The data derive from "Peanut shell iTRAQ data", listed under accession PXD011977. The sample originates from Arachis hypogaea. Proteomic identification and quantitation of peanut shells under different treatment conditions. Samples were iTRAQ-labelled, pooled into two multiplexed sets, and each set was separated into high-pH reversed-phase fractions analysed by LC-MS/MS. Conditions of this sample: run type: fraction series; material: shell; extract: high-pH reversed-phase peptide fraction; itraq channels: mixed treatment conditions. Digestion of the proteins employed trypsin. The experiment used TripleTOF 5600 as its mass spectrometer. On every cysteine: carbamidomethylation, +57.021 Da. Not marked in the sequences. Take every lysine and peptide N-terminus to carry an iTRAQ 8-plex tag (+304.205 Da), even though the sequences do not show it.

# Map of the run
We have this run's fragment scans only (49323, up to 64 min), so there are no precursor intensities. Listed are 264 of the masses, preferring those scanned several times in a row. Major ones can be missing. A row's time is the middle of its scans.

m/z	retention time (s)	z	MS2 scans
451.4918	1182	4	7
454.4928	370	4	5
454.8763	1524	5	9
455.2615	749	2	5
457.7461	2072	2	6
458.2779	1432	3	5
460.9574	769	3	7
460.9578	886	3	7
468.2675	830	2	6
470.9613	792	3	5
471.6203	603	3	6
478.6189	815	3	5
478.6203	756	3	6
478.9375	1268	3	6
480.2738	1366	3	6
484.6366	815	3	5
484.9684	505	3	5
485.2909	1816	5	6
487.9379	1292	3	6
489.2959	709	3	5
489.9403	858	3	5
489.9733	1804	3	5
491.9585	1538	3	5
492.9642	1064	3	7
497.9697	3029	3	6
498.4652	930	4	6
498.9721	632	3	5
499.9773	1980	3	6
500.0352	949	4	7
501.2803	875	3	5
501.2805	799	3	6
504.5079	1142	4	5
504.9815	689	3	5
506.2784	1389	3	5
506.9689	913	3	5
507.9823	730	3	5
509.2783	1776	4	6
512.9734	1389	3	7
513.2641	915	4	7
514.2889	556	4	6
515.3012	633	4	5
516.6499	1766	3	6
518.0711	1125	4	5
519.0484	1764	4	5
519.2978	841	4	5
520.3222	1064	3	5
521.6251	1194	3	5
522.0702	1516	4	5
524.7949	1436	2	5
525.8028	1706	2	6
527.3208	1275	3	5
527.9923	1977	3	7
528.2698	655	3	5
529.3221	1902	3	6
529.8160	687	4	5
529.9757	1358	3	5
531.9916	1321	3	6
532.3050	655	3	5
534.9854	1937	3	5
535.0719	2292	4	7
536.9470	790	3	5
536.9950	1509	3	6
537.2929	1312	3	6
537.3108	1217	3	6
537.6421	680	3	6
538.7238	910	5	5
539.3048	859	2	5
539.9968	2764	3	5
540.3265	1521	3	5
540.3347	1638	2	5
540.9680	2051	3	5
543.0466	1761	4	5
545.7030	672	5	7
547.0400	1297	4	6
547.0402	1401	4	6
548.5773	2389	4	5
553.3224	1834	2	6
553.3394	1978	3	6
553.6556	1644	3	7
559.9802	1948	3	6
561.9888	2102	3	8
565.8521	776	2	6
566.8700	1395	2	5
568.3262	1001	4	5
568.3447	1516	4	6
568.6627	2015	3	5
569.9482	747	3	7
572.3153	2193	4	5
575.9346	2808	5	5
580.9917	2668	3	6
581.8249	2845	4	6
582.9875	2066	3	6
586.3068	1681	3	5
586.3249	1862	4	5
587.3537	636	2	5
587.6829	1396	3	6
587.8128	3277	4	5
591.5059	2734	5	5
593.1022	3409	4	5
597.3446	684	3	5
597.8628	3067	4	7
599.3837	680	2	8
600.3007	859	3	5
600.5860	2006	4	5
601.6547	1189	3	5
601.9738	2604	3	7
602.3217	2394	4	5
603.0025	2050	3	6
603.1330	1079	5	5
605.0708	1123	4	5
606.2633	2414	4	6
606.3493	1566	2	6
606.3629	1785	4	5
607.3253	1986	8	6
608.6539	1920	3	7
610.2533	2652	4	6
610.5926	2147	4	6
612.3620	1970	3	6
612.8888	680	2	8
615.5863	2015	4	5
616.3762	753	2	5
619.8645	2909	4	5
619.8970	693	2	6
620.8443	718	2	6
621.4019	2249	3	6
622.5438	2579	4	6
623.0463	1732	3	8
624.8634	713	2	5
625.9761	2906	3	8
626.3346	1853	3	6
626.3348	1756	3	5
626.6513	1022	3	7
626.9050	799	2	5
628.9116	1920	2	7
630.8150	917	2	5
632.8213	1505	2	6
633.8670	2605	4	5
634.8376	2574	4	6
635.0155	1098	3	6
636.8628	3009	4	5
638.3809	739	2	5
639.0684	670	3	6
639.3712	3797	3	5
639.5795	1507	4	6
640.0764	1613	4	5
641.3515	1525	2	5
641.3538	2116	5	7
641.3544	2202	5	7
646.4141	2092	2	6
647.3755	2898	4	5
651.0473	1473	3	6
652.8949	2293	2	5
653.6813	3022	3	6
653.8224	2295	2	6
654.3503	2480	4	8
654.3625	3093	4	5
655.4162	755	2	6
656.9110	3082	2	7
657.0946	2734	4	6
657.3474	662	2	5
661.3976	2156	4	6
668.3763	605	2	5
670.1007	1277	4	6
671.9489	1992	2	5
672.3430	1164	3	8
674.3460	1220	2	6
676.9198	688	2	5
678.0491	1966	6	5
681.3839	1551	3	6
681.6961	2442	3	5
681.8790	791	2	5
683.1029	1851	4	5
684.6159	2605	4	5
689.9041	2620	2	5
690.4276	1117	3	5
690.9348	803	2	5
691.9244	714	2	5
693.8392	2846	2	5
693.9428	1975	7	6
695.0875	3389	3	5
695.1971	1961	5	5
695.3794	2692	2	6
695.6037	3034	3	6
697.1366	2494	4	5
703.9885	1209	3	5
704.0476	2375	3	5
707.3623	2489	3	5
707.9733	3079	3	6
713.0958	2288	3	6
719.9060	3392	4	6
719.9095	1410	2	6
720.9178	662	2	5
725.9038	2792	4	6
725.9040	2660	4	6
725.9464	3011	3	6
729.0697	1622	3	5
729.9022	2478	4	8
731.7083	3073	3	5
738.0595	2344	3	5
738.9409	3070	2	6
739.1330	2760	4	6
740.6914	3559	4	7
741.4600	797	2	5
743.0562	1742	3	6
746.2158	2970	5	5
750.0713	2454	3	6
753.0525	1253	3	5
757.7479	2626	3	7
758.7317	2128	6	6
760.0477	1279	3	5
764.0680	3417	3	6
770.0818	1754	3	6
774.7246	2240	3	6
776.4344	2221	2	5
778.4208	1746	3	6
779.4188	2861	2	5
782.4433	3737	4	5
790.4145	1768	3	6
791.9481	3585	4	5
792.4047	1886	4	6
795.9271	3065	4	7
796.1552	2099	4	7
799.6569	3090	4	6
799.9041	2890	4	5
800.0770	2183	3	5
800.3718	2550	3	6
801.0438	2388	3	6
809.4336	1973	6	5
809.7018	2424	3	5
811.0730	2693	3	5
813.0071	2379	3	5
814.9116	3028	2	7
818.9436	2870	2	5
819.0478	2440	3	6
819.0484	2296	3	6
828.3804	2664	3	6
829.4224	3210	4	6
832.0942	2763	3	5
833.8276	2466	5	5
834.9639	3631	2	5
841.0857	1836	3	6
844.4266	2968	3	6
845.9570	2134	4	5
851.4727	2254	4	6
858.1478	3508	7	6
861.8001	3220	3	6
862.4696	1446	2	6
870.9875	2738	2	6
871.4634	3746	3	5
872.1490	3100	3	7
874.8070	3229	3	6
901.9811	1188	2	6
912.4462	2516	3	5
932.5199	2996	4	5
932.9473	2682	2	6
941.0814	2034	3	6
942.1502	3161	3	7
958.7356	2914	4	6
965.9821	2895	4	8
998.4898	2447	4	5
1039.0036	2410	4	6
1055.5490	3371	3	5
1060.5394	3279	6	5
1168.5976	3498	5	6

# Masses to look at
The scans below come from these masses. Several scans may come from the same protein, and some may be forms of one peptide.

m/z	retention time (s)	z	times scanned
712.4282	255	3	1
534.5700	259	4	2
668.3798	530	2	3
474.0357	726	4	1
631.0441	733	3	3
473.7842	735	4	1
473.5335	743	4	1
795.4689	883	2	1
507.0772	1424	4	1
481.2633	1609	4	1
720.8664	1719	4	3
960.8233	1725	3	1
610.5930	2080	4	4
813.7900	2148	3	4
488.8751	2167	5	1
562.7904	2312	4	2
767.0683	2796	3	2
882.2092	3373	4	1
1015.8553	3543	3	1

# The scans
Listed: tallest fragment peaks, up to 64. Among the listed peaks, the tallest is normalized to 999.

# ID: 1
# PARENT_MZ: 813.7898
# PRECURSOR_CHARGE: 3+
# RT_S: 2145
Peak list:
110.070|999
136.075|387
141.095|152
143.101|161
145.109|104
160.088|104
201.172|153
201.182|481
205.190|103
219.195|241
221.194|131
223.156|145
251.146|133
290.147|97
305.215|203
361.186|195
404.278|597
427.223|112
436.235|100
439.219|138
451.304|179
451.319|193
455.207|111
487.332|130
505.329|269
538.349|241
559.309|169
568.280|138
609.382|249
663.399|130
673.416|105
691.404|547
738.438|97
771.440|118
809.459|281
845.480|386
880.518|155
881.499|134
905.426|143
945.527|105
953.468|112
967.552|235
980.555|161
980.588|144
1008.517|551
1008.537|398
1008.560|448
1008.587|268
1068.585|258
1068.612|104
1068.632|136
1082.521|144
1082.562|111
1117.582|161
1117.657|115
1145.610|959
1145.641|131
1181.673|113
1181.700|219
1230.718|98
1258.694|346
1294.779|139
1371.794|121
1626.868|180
Plausible peptides:
1. VTWPGYHIITSAAEASK [very high, 99%]
Protein: Pectinesterase (Ahy_A05g025042, A0A445D7V0)
Peaks accounted for:
* 110.070 = Imm-H
* 136.075 = Imm-Y
* 305.215 = whole tag
* 404.278 = b1
* 451.319 = y1
* 455.207 = int(PGYH)
* 505.329 = b2
* 538.349 = y2
* 609.382 = y3
* 691.404 = b3
* 738.438 = y4
* 809.459 = y5
* 845.480 = b5
* 880.518 = y6
* 967.552 = y7
* 980.555 = a6
* 1008.537 = b6
* 1068.585 = y8
* 1145.610 = b7
* 1181.673 = y9
* 1258.694 = b8
* 1371.794 = b9

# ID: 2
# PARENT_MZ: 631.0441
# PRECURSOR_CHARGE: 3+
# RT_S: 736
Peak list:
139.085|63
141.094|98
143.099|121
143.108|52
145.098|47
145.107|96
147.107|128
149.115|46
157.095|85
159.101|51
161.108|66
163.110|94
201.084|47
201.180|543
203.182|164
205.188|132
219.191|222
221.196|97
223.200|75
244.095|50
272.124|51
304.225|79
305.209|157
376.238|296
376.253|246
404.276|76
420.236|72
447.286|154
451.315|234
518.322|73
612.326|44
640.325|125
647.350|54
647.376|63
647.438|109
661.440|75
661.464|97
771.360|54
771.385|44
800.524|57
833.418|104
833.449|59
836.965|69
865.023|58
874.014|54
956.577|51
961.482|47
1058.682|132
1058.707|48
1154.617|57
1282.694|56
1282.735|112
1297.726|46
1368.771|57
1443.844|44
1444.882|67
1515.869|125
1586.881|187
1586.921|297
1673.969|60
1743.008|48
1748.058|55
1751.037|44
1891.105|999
Plausible peptides:
1. AAAEADQIRPLK [very high, 99%]
Protein: Alpha/beta hydrolase fold-3 domain-containing protein (Ahy_B09g100189, A0A444XW04)
Peaks accounted for:
* 305.209 = whole tag
* 376.253 = b1
* 447.286 = b2
* 451.315 = y1
* 518.322 = b3
* 647.376 = b4
* 661.464 = y3
* 800.524 = y4-NH3
* 833.418 = b6
* 961.482 = b7
* 1058.707 = y6
* 1515.869 = y11
* 1891.105 = parent

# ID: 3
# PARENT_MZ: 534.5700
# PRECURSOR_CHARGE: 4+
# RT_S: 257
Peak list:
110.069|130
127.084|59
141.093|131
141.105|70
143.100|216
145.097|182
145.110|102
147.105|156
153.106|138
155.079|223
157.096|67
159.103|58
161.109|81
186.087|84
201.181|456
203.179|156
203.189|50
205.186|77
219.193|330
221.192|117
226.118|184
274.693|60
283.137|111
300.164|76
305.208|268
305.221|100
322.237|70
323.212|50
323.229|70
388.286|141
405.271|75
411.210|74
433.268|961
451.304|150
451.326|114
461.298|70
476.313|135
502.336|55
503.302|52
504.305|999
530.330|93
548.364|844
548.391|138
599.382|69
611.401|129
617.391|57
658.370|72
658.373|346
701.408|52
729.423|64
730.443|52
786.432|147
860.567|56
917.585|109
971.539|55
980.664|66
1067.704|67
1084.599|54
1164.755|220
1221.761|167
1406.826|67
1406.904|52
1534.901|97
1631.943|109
Plausible peptides:
1. QAPGAGQGPSKPK [very high, 99%]
Protein: T-complex protein 1 subunit gamma (Ahy_B09g097473, A0A444XPS3)
Peaks accounted for:
* 127.084 = int(PG-CO)
* 155.079 = int(PG)
* 186.087 = int(GQ)
* 226.118 = int(APG)
* 274.693 = y2^2
* 283.137 = int(QGP)
* 305.208 = whole tag
* 405.271 = a1
* 433.268 = b1
* 451.326 = y1
* 476.313 = a2
* 504.305 = b2
* 548.364 = y2
* 599.382 = int(PSK-H2O)
* 611.401 = y6^2
* 617.391 = int(PSK)
* 658.373 = b4
* 729.423 = b5
* 730.443 = y9-H2O^2
* 786.432 = b6
* 971.539 = b8
* 980.664 = y3
* 1067.704 = y4
* 1164.755 = y5
* 1221.761 = y6
* 1406.826 = y8
* 1534.901 = y10
* 1631.943 = y11

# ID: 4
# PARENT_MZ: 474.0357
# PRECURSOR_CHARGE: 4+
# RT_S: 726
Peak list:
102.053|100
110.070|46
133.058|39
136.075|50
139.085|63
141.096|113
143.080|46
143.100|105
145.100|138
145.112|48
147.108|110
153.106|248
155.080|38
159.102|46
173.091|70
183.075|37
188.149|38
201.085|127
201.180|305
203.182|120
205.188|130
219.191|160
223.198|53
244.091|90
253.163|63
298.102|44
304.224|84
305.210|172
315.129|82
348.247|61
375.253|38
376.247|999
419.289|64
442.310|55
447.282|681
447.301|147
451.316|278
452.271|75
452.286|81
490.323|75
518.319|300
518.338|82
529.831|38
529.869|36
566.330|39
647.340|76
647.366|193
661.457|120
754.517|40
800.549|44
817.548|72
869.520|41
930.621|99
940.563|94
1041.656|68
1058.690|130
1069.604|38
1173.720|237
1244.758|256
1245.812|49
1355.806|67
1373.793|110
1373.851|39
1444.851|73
Plausible peptides:
1. AAAEADQIRPLK picked at isotope +2 [very high, 99%]
Protein: Alpha/beta hydrolase fold-3 domain-containing protein (Ahy_B09g100189, A0A444XW04)
Peaks accounted for:
* 102.053 = Imm-E
* 143.080 = int(AA)
* 173.091 = int(AE-CO)
* 183.075 = int(AE-H2O)
* 201.085 = int(AE)
* 244.091 = int(DQ)
* 305.210 = whole tag
* 315.129 = int(ADQ)
* 348.247 = a1
* 376.247 = b1
* 419.289 = a2
* 447.282 = b2
* 451.316 = y1
* 490.323 = a3
* 518.319 = b3
* 647.366 = b4
* 661.457 = y3
* 817.548 = y4
* 930.621 = y5
* 1041.656 = y6-NH3
* 1058.690 = y6
* 1173.720 = y7
* 1244.758 = y8
* 1355.806 = y9-H2O
* 1373.793 = y9
* 1444.851 = y10

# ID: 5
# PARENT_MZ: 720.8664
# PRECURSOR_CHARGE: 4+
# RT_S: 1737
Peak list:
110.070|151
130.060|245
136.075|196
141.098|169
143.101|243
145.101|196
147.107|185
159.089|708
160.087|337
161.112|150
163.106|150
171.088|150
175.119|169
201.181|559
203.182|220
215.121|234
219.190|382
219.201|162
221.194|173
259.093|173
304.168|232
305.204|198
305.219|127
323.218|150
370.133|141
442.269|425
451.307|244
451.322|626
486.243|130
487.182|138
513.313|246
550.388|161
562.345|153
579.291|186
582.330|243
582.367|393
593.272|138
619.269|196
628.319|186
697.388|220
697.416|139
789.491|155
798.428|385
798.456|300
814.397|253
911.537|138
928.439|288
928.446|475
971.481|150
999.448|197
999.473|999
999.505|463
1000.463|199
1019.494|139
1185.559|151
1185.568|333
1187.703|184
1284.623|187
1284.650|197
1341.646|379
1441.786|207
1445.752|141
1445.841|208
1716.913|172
Plausible peptides:
1. HAN(+0.98)GENAWVGIDGNTGAITDMK [high, 90%]
Protein: T-complex protein 1 subunit gamma (Ahy_B09g097473, A0A444XPS3)
Peaks accounted for:
* 110.070 = Imm-H
* 159.089 = Imm-W
* 442.269 = b1
* 451.322 = y1
* 513.313 = b2
* 582.367 = y2
* 593.272 = b8^2
* 697.388 = y3
* 798.428 = y4
* 814.397 = b5
* 928.439 = b6
* 971.481 = a7
* 999.473 = b7
* 1185.559 = b8
* 1284.623 = b9
* 1341.646 = b10

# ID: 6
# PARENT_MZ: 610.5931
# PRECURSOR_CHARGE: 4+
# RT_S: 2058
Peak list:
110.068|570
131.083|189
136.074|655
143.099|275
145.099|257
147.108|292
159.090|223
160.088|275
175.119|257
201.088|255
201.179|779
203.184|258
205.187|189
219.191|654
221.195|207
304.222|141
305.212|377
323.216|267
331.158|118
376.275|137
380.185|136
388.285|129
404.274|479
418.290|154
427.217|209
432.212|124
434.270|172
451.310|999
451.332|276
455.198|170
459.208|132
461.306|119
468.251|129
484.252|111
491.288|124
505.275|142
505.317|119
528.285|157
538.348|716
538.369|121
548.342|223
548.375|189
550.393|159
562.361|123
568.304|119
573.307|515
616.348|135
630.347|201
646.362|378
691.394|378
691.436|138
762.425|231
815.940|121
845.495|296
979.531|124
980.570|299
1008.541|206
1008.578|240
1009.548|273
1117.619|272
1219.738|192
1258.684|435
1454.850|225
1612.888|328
The same neutral mass as scan 1, in a different charge state. Recurring here: that scan's b1, b5, b6, b8, y1 and y2.
Plausible peptides:
1. VTWPGYHIITSAAEASK [very high, 99%]
Protein: Pectinesterase (Ahy_A05g025042, A0A445D7V0)
Peaks accounted for:
* 136.074 = Imm-Y
* 159.090 = Imm-W
* 305.212 = whole tag
* 331.158 = int(TSAA)
* 404.274 = b1
* 451.310 = y1
* 538.348 = y2
* 573.307 = b7^2
* 815.940 = b12^2
* 845.495 = b5
* 1008.541 = b6
* 1009.548 = y16-H2O^2
* 1258.684 = b8
* 1612.888 = b12-H2O

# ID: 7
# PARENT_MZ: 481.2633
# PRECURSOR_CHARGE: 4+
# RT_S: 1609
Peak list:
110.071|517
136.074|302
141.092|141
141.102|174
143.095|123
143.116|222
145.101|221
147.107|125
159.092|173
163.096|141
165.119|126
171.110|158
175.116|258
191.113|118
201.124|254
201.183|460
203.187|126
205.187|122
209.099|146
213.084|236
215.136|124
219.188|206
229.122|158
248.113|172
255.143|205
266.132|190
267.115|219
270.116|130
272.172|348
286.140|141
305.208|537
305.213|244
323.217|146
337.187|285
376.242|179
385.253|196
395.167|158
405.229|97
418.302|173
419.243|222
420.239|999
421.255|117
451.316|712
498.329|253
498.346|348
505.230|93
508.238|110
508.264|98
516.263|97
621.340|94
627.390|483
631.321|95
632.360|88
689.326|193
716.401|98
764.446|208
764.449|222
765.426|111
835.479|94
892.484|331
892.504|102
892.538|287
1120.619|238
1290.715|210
Plausible peptides:
1. DPDGLDIGAHEILPR [very high, 99%]
Protein: Uncharacterized protein (Ahy_A02g008350, A0A445EE91)
Peaks accounted for:
* 110.071 = Imm-H
* 175.116 = y1
* 255.143 = y2-NH3
* 272.172 = y2
* 286.140 = int(DGL)
* 305.213 = whole tag
* 385.253 = y3
* 395.167 = int(GAHE)
* 420.239 = b1
* 498.346 = y4
* 627.390 = y5
* 764.446 = y6
* 835.479 = y7
* 892.504 = y8
* 1120.619 = y10
* 1290.715 = y12

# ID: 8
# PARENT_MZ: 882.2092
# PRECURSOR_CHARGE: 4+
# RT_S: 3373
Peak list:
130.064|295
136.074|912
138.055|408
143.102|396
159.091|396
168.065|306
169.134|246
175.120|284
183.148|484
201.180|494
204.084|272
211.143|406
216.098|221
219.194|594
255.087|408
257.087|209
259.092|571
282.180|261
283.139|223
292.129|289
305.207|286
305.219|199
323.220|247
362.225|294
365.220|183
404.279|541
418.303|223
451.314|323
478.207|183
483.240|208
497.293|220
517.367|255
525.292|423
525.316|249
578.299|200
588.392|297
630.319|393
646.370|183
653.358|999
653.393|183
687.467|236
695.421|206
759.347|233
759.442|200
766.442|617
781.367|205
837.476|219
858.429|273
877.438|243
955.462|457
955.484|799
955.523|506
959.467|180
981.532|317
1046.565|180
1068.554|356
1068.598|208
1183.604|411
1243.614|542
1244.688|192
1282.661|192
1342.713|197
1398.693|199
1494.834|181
Plausible peptides:
1. GYQISQFDVPIATSGFLDVDIPVEFGGGHR [very high, 99%]
Protein: Glutamyl-tRNA(Gln) amidotransferase subunit B, chloroplastic/mitochondrial (GATB, A0A445DNI1)
Peaks accounted for:
* 136.074 = Imm-Y
* 175.120 = y1
* 282.180 = int(PIA)
* 292.129 = int(SGF)
* 483.240 = y5
* 497.293 = a2
* 525.292 = b2
* 630.319 = y6
* 653.358 = b3
* 759.347 = y7
* 766.442 = b4
* 858.429 = y8
* 955.484 = y9
* 981.532 = b6
* 1068.554 = y10
* 1183.604 = y11
* 1243.614 = b8
* 1282.661 = y12
* 1342.713 = b9

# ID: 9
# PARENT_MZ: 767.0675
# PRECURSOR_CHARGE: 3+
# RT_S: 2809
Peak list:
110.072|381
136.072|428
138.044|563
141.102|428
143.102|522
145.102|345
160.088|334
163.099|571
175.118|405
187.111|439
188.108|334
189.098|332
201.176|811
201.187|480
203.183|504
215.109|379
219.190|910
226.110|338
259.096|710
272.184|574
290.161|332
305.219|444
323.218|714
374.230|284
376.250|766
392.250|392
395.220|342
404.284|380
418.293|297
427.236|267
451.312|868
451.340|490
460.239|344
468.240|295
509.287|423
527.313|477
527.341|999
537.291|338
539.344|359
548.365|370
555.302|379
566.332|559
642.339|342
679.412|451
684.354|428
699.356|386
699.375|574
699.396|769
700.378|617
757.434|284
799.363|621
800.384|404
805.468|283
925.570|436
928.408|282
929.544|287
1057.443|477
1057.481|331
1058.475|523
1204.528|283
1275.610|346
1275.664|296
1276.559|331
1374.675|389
Plausible peptides:
1. SYEN(+0.98)EEFAVLLGN(+0.98)GVVPR [high, 95%]
Protein: Semialdehyde dehydrogenase NAD-binding domain-containing protein (Ahy_A10g049498, A0A445B796)
Peaks accounted for:
* 175.118 = y1
* 392.250 = b1
* 527.313 = a2
* 537.291 = b2-H2O
* 555.302 = b2
* 684.354 = b3
* 699.375 = y7
* 799.363 = b4
* 928.408 = b5
* 1057.481 = b6
* 1204.528 = b7

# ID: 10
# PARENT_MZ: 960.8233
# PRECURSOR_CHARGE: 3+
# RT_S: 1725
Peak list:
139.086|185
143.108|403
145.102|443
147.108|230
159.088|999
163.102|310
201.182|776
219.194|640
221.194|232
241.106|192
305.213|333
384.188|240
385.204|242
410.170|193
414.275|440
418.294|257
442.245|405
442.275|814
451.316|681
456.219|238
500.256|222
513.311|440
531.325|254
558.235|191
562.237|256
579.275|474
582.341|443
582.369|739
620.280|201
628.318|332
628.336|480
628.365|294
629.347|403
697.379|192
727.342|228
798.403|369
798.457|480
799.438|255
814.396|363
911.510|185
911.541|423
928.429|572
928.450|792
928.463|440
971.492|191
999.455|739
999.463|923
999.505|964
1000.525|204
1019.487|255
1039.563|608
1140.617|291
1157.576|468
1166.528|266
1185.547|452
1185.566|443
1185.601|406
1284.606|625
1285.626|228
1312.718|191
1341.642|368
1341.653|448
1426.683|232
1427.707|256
The same neutral mass as scan 5, at another charge and at about the same time. Shared peaks include scan 5's b6, b7, b8, b9, b10, y1, y2 and y3.
Plausible peptides:
1. HAN(+0.98)GENAWVGIDGNTGAITDMK [high, 95%]
Protein: T-complex protein 1 subunit gamma (Ahy_B09g097473, A0A444XPS3)
Peaks accounted for:
* 305.213 = whole tag
* 385.204 = int(VGID)
* 414.275 = a1
* 442.275 = b1
* 451.316 = y1
* 456.219 = b6-NH3^2
* 513.311 = b2
* 582.369 = y2
* 628.336 = b3
* 697.379 = y3
* 814.396 = b5
* 911.510 = y5
* 928.450 = b6
* 999.463 = b7
* 1039.563 = y7
* 1140.617 = y8
* 1185.566 = b8
* 1284.606 = b9
* 1341.653 = b10

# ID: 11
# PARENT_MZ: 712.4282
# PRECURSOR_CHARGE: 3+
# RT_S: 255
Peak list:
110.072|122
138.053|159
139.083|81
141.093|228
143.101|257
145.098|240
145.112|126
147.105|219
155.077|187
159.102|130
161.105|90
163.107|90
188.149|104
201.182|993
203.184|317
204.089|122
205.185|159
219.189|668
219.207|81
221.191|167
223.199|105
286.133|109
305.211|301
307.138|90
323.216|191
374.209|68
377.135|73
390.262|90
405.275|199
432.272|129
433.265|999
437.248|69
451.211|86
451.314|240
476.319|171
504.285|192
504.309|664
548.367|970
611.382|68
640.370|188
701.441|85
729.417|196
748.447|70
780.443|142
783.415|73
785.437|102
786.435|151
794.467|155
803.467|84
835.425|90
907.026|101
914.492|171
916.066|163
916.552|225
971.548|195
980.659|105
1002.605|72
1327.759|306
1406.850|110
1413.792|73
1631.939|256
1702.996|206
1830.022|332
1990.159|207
The same neutral mass as scan 3, at another charge and at about the same time. The peaks in common include that scan's b2, b5, b6, y1, y2, y3, y8 and y11.
Plausible peptides:
1. QAPGAGQGPSKPK [very high, 99%]
Protein: T-complex protein 1 subunit gamma (Ahy_B09g097473, A0A444XPS3)
Peaks accounted for:
* 305.211 = whole tag
* 405.275 = a1
* 433.265 = b1
* 451.314 = y1
* 476.319 = a2
* 504.309 = b2
* 548.367 = y2
* 611.382 = y6^2
* 640.370 = b4-H2O
* 729.417 = b5
* 785.437 = b11-H2O^2
* 786.435 = b6
* 794.467 = b11^2
* 914.492 = b7
* 980.659 = y3
* 1406.850 = y8
* 1631.939 = y11
* 1702.996 = y12

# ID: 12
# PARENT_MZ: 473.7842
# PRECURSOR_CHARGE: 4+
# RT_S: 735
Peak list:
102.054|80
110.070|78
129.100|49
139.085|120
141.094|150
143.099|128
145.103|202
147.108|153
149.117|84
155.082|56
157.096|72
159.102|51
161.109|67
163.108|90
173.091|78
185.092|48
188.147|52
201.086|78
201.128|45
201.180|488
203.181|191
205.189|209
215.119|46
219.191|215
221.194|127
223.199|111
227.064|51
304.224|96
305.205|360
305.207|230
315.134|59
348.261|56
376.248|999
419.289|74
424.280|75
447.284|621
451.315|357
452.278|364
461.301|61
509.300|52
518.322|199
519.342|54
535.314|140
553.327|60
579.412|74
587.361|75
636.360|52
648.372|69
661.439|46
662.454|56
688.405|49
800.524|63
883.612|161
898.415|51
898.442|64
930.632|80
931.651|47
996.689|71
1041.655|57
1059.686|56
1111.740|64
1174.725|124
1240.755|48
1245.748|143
Plausible peptides:
1. AAAEADQIRPLK picked at isotope +1 [high, 85%]
2. something unlisted [very low, 15%]
Protein: Alpha/beta hydrolase fold-3 domain-containing protein (Ahy_B09g100189, A0A444XW04)
Peaks accounted for:
* 102.054 = Imm-E
* 376.248 = b1
* 419.289 = a2
* 447.284 = b2
* 451.315 = y1
* 518.322 = b3
* 587.361 = y7^2
* 800.524 = y4-NH3
* 930.632 = y5
* 1041.655 = y6-NH3

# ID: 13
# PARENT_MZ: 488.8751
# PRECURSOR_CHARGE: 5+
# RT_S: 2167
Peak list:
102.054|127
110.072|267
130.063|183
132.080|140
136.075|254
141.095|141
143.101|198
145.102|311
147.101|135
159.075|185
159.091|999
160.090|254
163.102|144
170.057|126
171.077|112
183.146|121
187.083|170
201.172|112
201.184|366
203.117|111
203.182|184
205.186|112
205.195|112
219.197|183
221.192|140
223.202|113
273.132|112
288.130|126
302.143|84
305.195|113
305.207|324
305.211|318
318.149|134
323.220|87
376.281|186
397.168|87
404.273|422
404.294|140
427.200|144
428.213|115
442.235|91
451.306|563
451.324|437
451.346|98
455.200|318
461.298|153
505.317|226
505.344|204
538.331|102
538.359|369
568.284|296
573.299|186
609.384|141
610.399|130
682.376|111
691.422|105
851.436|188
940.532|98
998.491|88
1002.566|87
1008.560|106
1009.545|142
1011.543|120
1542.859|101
Plausible peptides:
1. VTWPGYHIITSAAEASK picked at isotope +1 [low, 40%]
2. something unlisted [low, 60%]
Protein: Pectinesterase (Ahy_A05g025042, A0A445D7V0), if the peptide is right
Peaks accounted for:
* 102.054 = Imm-E
* 110.072 = Imm-H
* 136.075 = Imm-Y
* 159.091 = Imm-W
* 305.195 = y3^2
* 305.211 = whole tag
* 376.281 = a1
* 404.273 = b1
* 451.324 = y1
* 455.200 = int(PGYH)
* 505.317 = b2
* 538.359 = y2
* 568.284 = int(PGYHI)
* 573.299 = b7^2
* 609.384 = y3
* 1008.560 = b6
* 1009.545 = y16-H2O^2

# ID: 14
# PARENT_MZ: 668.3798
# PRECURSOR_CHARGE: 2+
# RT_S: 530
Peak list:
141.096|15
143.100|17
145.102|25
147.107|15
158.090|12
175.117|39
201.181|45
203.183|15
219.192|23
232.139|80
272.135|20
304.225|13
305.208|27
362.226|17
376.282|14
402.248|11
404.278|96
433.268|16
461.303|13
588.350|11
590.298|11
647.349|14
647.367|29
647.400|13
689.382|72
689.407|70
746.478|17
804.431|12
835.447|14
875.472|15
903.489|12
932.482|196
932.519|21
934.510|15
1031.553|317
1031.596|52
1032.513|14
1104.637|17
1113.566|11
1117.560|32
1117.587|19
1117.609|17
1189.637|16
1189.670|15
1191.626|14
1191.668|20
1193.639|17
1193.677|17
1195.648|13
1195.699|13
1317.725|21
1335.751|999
Plausible peptides:
1. VGADTSVINR [very high, 99%]
Protein: Pectinesterase (Ahy_A05g025042, A0A445D7V0)
Peaks accounted for:
* 158.090 = y1-NH3
* 175.117 = y1
* 272.135 = y2-NH3
* 376.282 = a1
* 402.248 = y3
* 404.278 = b1
* 461.303 = b2
* 588.350 = y5
* 647.367 = b4
* 689.382 = y6
* 804.431 = y7
* 835.447 = b6
* 875.472 = y8
* 932.482 = y9
* 934.510 = b7
* 1335.751 = parent

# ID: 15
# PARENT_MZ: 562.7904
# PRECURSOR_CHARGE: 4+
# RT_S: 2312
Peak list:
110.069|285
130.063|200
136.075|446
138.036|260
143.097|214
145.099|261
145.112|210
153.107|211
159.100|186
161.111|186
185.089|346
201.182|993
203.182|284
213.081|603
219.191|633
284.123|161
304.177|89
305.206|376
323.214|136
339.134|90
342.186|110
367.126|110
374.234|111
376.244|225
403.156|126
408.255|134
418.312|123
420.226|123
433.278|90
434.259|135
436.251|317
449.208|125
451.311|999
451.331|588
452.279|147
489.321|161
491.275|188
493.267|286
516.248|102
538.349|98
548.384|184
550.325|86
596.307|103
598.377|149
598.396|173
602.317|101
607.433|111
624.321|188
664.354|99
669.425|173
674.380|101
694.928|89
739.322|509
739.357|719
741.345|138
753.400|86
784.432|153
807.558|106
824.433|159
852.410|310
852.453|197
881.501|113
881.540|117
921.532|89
Plausible peptides:
1. MGMDIIETGDPDAFK [very high, 99%]
Protein: Protein MEMO1 (Ahy_A08g040935, A0A444XX95)
Peaks accounted for:
* 408.255 = a1
* 436.251 = b1
* 451.311 = y1
* 493.267 = b2
* 598.396 = y2
* 624.321 = b3
* 669.425 = y3
* 824.433 = a5
* 852.410 = b5
* 881.501 = y5

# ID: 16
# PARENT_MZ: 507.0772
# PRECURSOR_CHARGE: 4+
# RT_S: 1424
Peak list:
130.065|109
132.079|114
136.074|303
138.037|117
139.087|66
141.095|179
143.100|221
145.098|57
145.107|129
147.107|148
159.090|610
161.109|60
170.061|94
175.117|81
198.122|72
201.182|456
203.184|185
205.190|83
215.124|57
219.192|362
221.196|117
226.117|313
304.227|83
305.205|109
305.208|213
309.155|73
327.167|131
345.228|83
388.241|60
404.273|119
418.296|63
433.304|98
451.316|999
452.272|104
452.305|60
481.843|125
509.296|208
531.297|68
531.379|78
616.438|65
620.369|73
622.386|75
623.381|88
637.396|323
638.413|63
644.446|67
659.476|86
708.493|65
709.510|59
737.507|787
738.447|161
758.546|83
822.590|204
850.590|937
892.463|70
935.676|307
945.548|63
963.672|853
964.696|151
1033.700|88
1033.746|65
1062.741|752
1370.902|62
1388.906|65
Plausible peptides:
1. KLIVPQTWK [very high, 99%]
Protein: PheRS DNA binding domain-containing protein (Ahy_B03g068108, A0A445A8P6)
Peaks accounted for:
* 159.090 = Imm-W
* 198.122 = int(PQ-CO)
* 226.117 = int(PQ)
* 309.155 = int(PQT-H2O)
* 327.167 = int(PQT)
* 433.304 = y1-H2O
* 451.316 = y1
* 620.369 = y2-NH3
* 637.396 = y2
* 709.510 = a1
* 737.507 = b1
* 738.447 = y3
* 822.590 = a2
* 850.590 = b2
* 935.676 = a3
* 945.548 = y5-H2O
* 963.672 = b3
* 1062.741 = b4
* 1370.902 = b7-H2O
* 1388.906 = b7

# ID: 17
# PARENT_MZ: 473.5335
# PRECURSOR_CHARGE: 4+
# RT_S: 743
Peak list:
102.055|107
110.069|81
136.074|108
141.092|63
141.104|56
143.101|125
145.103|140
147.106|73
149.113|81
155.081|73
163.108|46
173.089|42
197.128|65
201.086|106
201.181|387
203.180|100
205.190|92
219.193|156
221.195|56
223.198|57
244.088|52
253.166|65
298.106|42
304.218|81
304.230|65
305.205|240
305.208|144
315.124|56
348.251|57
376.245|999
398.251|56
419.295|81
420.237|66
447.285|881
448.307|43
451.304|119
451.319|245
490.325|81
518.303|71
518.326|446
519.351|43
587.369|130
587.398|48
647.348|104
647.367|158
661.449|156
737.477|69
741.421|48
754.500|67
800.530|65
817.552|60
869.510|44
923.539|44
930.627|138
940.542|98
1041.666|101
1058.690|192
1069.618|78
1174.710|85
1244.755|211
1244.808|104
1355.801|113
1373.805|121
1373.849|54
Same neutral mass as scan 2, in a different charge state and at about the same time. Recurring here: scan 2's b1, b2, b3, b4, y1, y3 and y6.
Plausible peptides:
1. AAAEADQIRPLK [very high, 99%]
Protein: Alpha/beta hydrolase fold-3 domain-containing protein (Ahy_B09g100189, A0A444XW04)
Peaks accounted for:
* 102.055 = Imm-E
* 201.086 = int(AE)
* 348.251 = a1
* 376.245 = b1
* 398.251 = int(QIR)
* 419.295 = a2
* 447.285 = b2
* 451.319 = y1
* 490.325 = a3
* 518.326 = b3
* 587.369 = y7^2
* 647.367 = b4
* 661.449 = y3
* 800.530 = y4-NH3
* 817.552 = y4
* 930.627 = y5
* 1041.666 = y6-NH3
* 1058.690 = y6
* 1244.755 = y8
* 1355.801 = y9-H2O
* 1373.805 = y9

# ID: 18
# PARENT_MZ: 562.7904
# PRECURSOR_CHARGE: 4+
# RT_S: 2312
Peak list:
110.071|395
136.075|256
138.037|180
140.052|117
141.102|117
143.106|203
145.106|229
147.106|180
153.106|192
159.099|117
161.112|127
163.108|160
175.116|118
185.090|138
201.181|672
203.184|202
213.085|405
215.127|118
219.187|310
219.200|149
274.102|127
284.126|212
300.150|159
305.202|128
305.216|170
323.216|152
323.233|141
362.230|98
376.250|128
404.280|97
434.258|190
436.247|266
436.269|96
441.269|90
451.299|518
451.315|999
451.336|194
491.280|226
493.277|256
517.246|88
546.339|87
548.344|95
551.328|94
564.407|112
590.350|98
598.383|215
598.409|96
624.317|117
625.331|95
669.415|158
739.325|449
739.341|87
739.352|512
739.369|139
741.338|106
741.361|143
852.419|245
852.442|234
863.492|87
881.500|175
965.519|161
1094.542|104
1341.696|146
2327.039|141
Same precursor as scan 15 and at about the same time. Recurring here: scan 15's b1, b2, b3, b5, y1, y2, y3 and y5.
Plausible peptides:
1. MGMDIIETGDPDAFK [very high, 99%]
Protein: Protein MEMO1 (Ahy_A08g040935, A0A444XX95)
Peaks accounted for:
* 274.102 = int(TGD)
* 436.247 = b1
* 451.315 = y1
* 493.277 = b2
* 598.383 = y2
* 624.317 = b3
* 669.415 = y3
* 739.341 = b4
* 852.419 = b5
* 863.492 = y5-H2O
* 881.500 = y5
* 965.519 = b6
* 1094.542 = b7

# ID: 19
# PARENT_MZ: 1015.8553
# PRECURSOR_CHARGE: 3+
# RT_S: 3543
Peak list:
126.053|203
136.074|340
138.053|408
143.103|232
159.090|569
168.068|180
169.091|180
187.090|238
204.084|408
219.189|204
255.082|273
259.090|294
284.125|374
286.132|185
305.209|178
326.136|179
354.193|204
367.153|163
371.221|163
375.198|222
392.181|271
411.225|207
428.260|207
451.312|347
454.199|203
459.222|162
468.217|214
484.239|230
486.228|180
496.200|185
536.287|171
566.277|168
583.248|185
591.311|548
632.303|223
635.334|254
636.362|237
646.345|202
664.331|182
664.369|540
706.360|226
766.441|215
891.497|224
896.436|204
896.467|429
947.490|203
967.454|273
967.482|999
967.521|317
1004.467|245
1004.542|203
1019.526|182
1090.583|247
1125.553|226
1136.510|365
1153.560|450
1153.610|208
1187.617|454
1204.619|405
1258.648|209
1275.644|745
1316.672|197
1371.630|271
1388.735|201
Plausible peptides:
1. SQDFNAWYLDLIANAELADYGPVR [high, 90%]
Protein: proline--tRNA ligase (Ahy_B07g086985, A0A444YAZ4)
Peaks accounted for:
* 136.074 = Imm-Y
* 159.090 = Imm-W
* 428.260 = y4
* 635.334 = b3
* 706.360 = y6
* 896.436 = b5
* 967.482 = b6
* 1019.526 = y9
* 1136.510 = b7-NH3
* 1153.560 = b7
* 1204.619 = y11
* 1275.644 = y12
* 1388.735 = y13

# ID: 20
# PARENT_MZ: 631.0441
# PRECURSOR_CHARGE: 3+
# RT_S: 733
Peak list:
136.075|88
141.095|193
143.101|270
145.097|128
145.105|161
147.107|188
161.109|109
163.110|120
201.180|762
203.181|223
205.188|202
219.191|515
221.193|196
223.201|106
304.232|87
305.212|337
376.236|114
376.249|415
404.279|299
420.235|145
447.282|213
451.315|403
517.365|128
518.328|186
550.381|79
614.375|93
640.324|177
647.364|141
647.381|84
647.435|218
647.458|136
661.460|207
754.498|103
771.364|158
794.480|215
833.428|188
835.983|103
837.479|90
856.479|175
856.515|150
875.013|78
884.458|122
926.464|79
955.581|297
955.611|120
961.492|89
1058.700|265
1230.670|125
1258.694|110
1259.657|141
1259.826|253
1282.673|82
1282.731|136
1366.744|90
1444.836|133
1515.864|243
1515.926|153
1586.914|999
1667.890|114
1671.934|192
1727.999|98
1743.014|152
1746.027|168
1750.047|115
Same precursor as scan 2 and at about the same time. Recurring here: that scan's b3, b4, b6, b7, y1, y3, y6 and y11.
Plausible peptides:
1. AAAEADQIRPLK [very high, 99%]
Protein: Alpha/beta hydrolase fold-3 domain-containing protein (Ahy_B09g100189, A0A444XW04)
Peaks accounted for:
* 305.212 = whole tag
* 376.249 = b1
* 447.282 = b2
* 451.315 = y1
* 518.328 = b3
* 614.375 = y8-NH3^2
* 647.364 = b4
* 661.460 = y3
* 833.428 = b6
* 961.492 = b7
* 1058.700 = y6
* 1230.670 = b9
* 1444.836 = y10
* 1515.864 = y11

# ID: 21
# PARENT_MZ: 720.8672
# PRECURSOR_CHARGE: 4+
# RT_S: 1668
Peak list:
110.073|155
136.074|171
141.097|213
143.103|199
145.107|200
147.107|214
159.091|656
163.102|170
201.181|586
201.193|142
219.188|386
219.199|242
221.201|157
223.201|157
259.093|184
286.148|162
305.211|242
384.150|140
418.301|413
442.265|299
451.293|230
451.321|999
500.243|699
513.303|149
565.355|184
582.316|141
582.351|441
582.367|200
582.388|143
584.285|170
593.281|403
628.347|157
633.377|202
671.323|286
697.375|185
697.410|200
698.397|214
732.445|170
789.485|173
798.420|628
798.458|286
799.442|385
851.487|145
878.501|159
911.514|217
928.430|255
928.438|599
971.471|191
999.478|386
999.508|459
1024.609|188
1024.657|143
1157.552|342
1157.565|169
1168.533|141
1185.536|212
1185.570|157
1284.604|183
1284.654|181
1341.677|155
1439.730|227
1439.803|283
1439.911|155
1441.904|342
Same precursor as scan 5. Shared peaks include scan 5's b6, b7, b8, b8^2, b9, y1, y3 and y4.
Plausible peptides:
1. HAN(+0.98)GENAWVGIDGNTGAITDMK [moderate, 70%]
2. HANGEN(+0.98)AWVGIDGNTGAITDMK [very low, 25%]
Protein: T-complex protein 1 subunit gamma (Ahy_B09g097473, A0A444XPS3)
Peaks accounted for (first sequence):
* 110.073 = Imm-H
* 159.091 = Imm-W
* 305.211 = whole tag
* 442.265 = b1
* 451.321 = y1
* 500.243 = b7^2
* 513.303 = b2
* 582.351 = y2
* 584.285 = b8-H2O^2
* 593.281 = b8^2
* 628.347 = b3
* 671.323 = b10^2
* 697.375 = y3
* 798.420 = y4
* 911.514 = y5
* 928.438 = b6
* 999.478 = b7
* 1157.552 = a8
* 1168.533 = b8-NH3
* 1185.570 = b8
* 1284.604 = b9

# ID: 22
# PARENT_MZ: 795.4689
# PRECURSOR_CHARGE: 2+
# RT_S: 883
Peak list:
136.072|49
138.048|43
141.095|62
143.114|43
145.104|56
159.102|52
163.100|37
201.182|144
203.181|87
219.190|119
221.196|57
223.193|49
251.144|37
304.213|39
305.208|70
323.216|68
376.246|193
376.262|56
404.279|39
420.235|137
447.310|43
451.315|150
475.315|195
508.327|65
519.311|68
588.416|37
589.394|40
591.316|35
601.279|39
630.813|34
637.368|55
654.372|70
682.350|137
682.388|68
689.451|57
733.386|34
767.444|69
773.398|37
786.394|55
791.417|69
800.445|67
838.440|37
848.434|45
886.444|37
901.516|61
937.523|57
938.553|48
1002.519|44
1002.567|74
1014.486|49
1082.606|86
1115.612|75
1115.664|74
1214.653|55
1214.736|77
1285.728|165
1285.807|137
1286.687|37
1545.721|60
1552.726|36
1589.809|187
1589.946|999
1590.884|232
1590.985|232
Plausible peptides:
1. AVITTYEGK [high, 85%]
2. something unlisted [very low, 15%]
Protein: WRKY domain-containing protein (Ahy_A07g031221, A0A445C375)
Peaks accounted for:
* 136.072 = Imm-Y
* 305.208 = whole tag
* 376.246 = b1
* 451.315 = y1
* 475.315 = b2
* 508.327 = y2
* 637.368 = y3
* 689.451 = b4
* 800.445 = y4
* 1002.519 = y6
* 1082.606 = b7
* 1115.612 = y7

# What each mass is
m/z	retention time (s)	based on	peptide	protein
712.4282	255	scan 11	QAPGAGQGPSKPK	T-complex protein 1 subunit gamma (A0A444XPS3)
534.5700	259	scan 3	QAPGAGQGPSKPK	T-complex protein 1 subunit gamma (A0A444XPS3)
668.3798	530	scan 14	VGADTSVINR	Pectinesterase (A0A445D7V0)
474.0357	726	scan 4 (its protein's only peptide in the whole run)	AAAEADQIRPLK picked at isotope +2	Alpha/beta hydrolase fold-3 domain-containing protein (A0A444XW04) (rests on one peptide)
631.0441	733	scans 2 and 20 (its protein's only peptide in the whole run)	AAAEADQIRPLK	Alpha/beta hydrolase fold-3 domain-containing protein (A0A444XW04) (rests on one peptide)
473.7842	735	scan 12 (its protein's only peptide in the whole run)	AAAEADQIRPLK picked at isotope +1	Alpha/beta hydrolase fold-3 domain-containing protein (A0A444XW04) (rests on one peptide)
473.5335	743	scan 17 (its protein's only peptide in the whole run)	AAAEADQIRPLK	Alpha/beta hydrolase fold-3 domain-containing protein (A0A444XW04) (rests on one peptide)
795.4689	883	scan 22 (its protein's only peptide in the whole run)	AVITTYEGK	WRKY domain-containing protein (A0A445C375) (rests on one peptide)
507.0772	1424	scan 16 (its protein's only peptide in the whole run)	KLIVPQTWK	PheRS DNA binding domain-containing protein (A0A445A8P6) (rests on one peptide)
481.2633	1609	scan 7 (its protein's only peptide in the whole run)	DPDGLDIGAHEILPR	Uncharacterized protein (A0A445EE91) (rests on one peptide)
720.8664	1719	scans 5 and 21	HAN(+0.98)GENAWVGIDGNTGAITDMK	T-complex protein 1 subunit gamma (A0A444XPS3)
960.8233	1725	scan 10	HAN(+0.98)GENAWVGIDGNTGAITDMK	T-complex protein 1 subunit gamma (A0A444XPS3)
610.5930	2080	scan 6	VTWPGYHIITSAAEASK	Pectinesterase (A0A445D7V0)
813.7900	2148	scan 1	VTWPGYHIITSAAEASK	Pectinesterase (A0A445D7V0)
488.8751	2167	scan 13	VTWPGYHIITSAAEASK picked at isotope +1 (only a guess)	Pectinesterase (A0A445D7V0), if the peptide is right
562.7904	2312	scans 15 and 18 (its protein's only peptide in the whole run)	MGMDIIETGDPDAFK	Protein MEMO1 (A0A444XX95) (rests on one peptide)
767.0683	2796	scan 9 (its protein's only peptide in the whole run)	SYEN(+0.98)EEFAVLLGN(+0.98)GVVPR	Semialdehyde dehydrogenase NAD-binding domain-containing protein (A0A445B796) (rests on one peptide)
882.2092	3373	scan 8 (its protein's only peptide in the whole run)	GYQISQFDVPIATSGFLDVDIPVEFGGGHR	GATB (rests on one peptide)
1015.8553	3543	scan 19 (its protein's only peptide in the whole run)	SQDFNAWYLDLIANAELADYGPVR	proline--tRNA ligase (A0A444YAZ4) (rests on one peptide)

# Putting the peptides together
- Scans 1, 6 and 14: 2 peptides of Pectinesterase (Ahy_A05g025042, A0A445D7V0). These scans cover residues 351-360 and 513-529 of its 553 residues. Scan 13 may belong here too.
- Scans 3, 5, 10, 11 and 21: 2 peptides of T-complex protein 1 subunit gamma (Ahy_B09g097473, A0A444XPS3). These scans cover residues 470-491 and 530-542 of its 557 residues.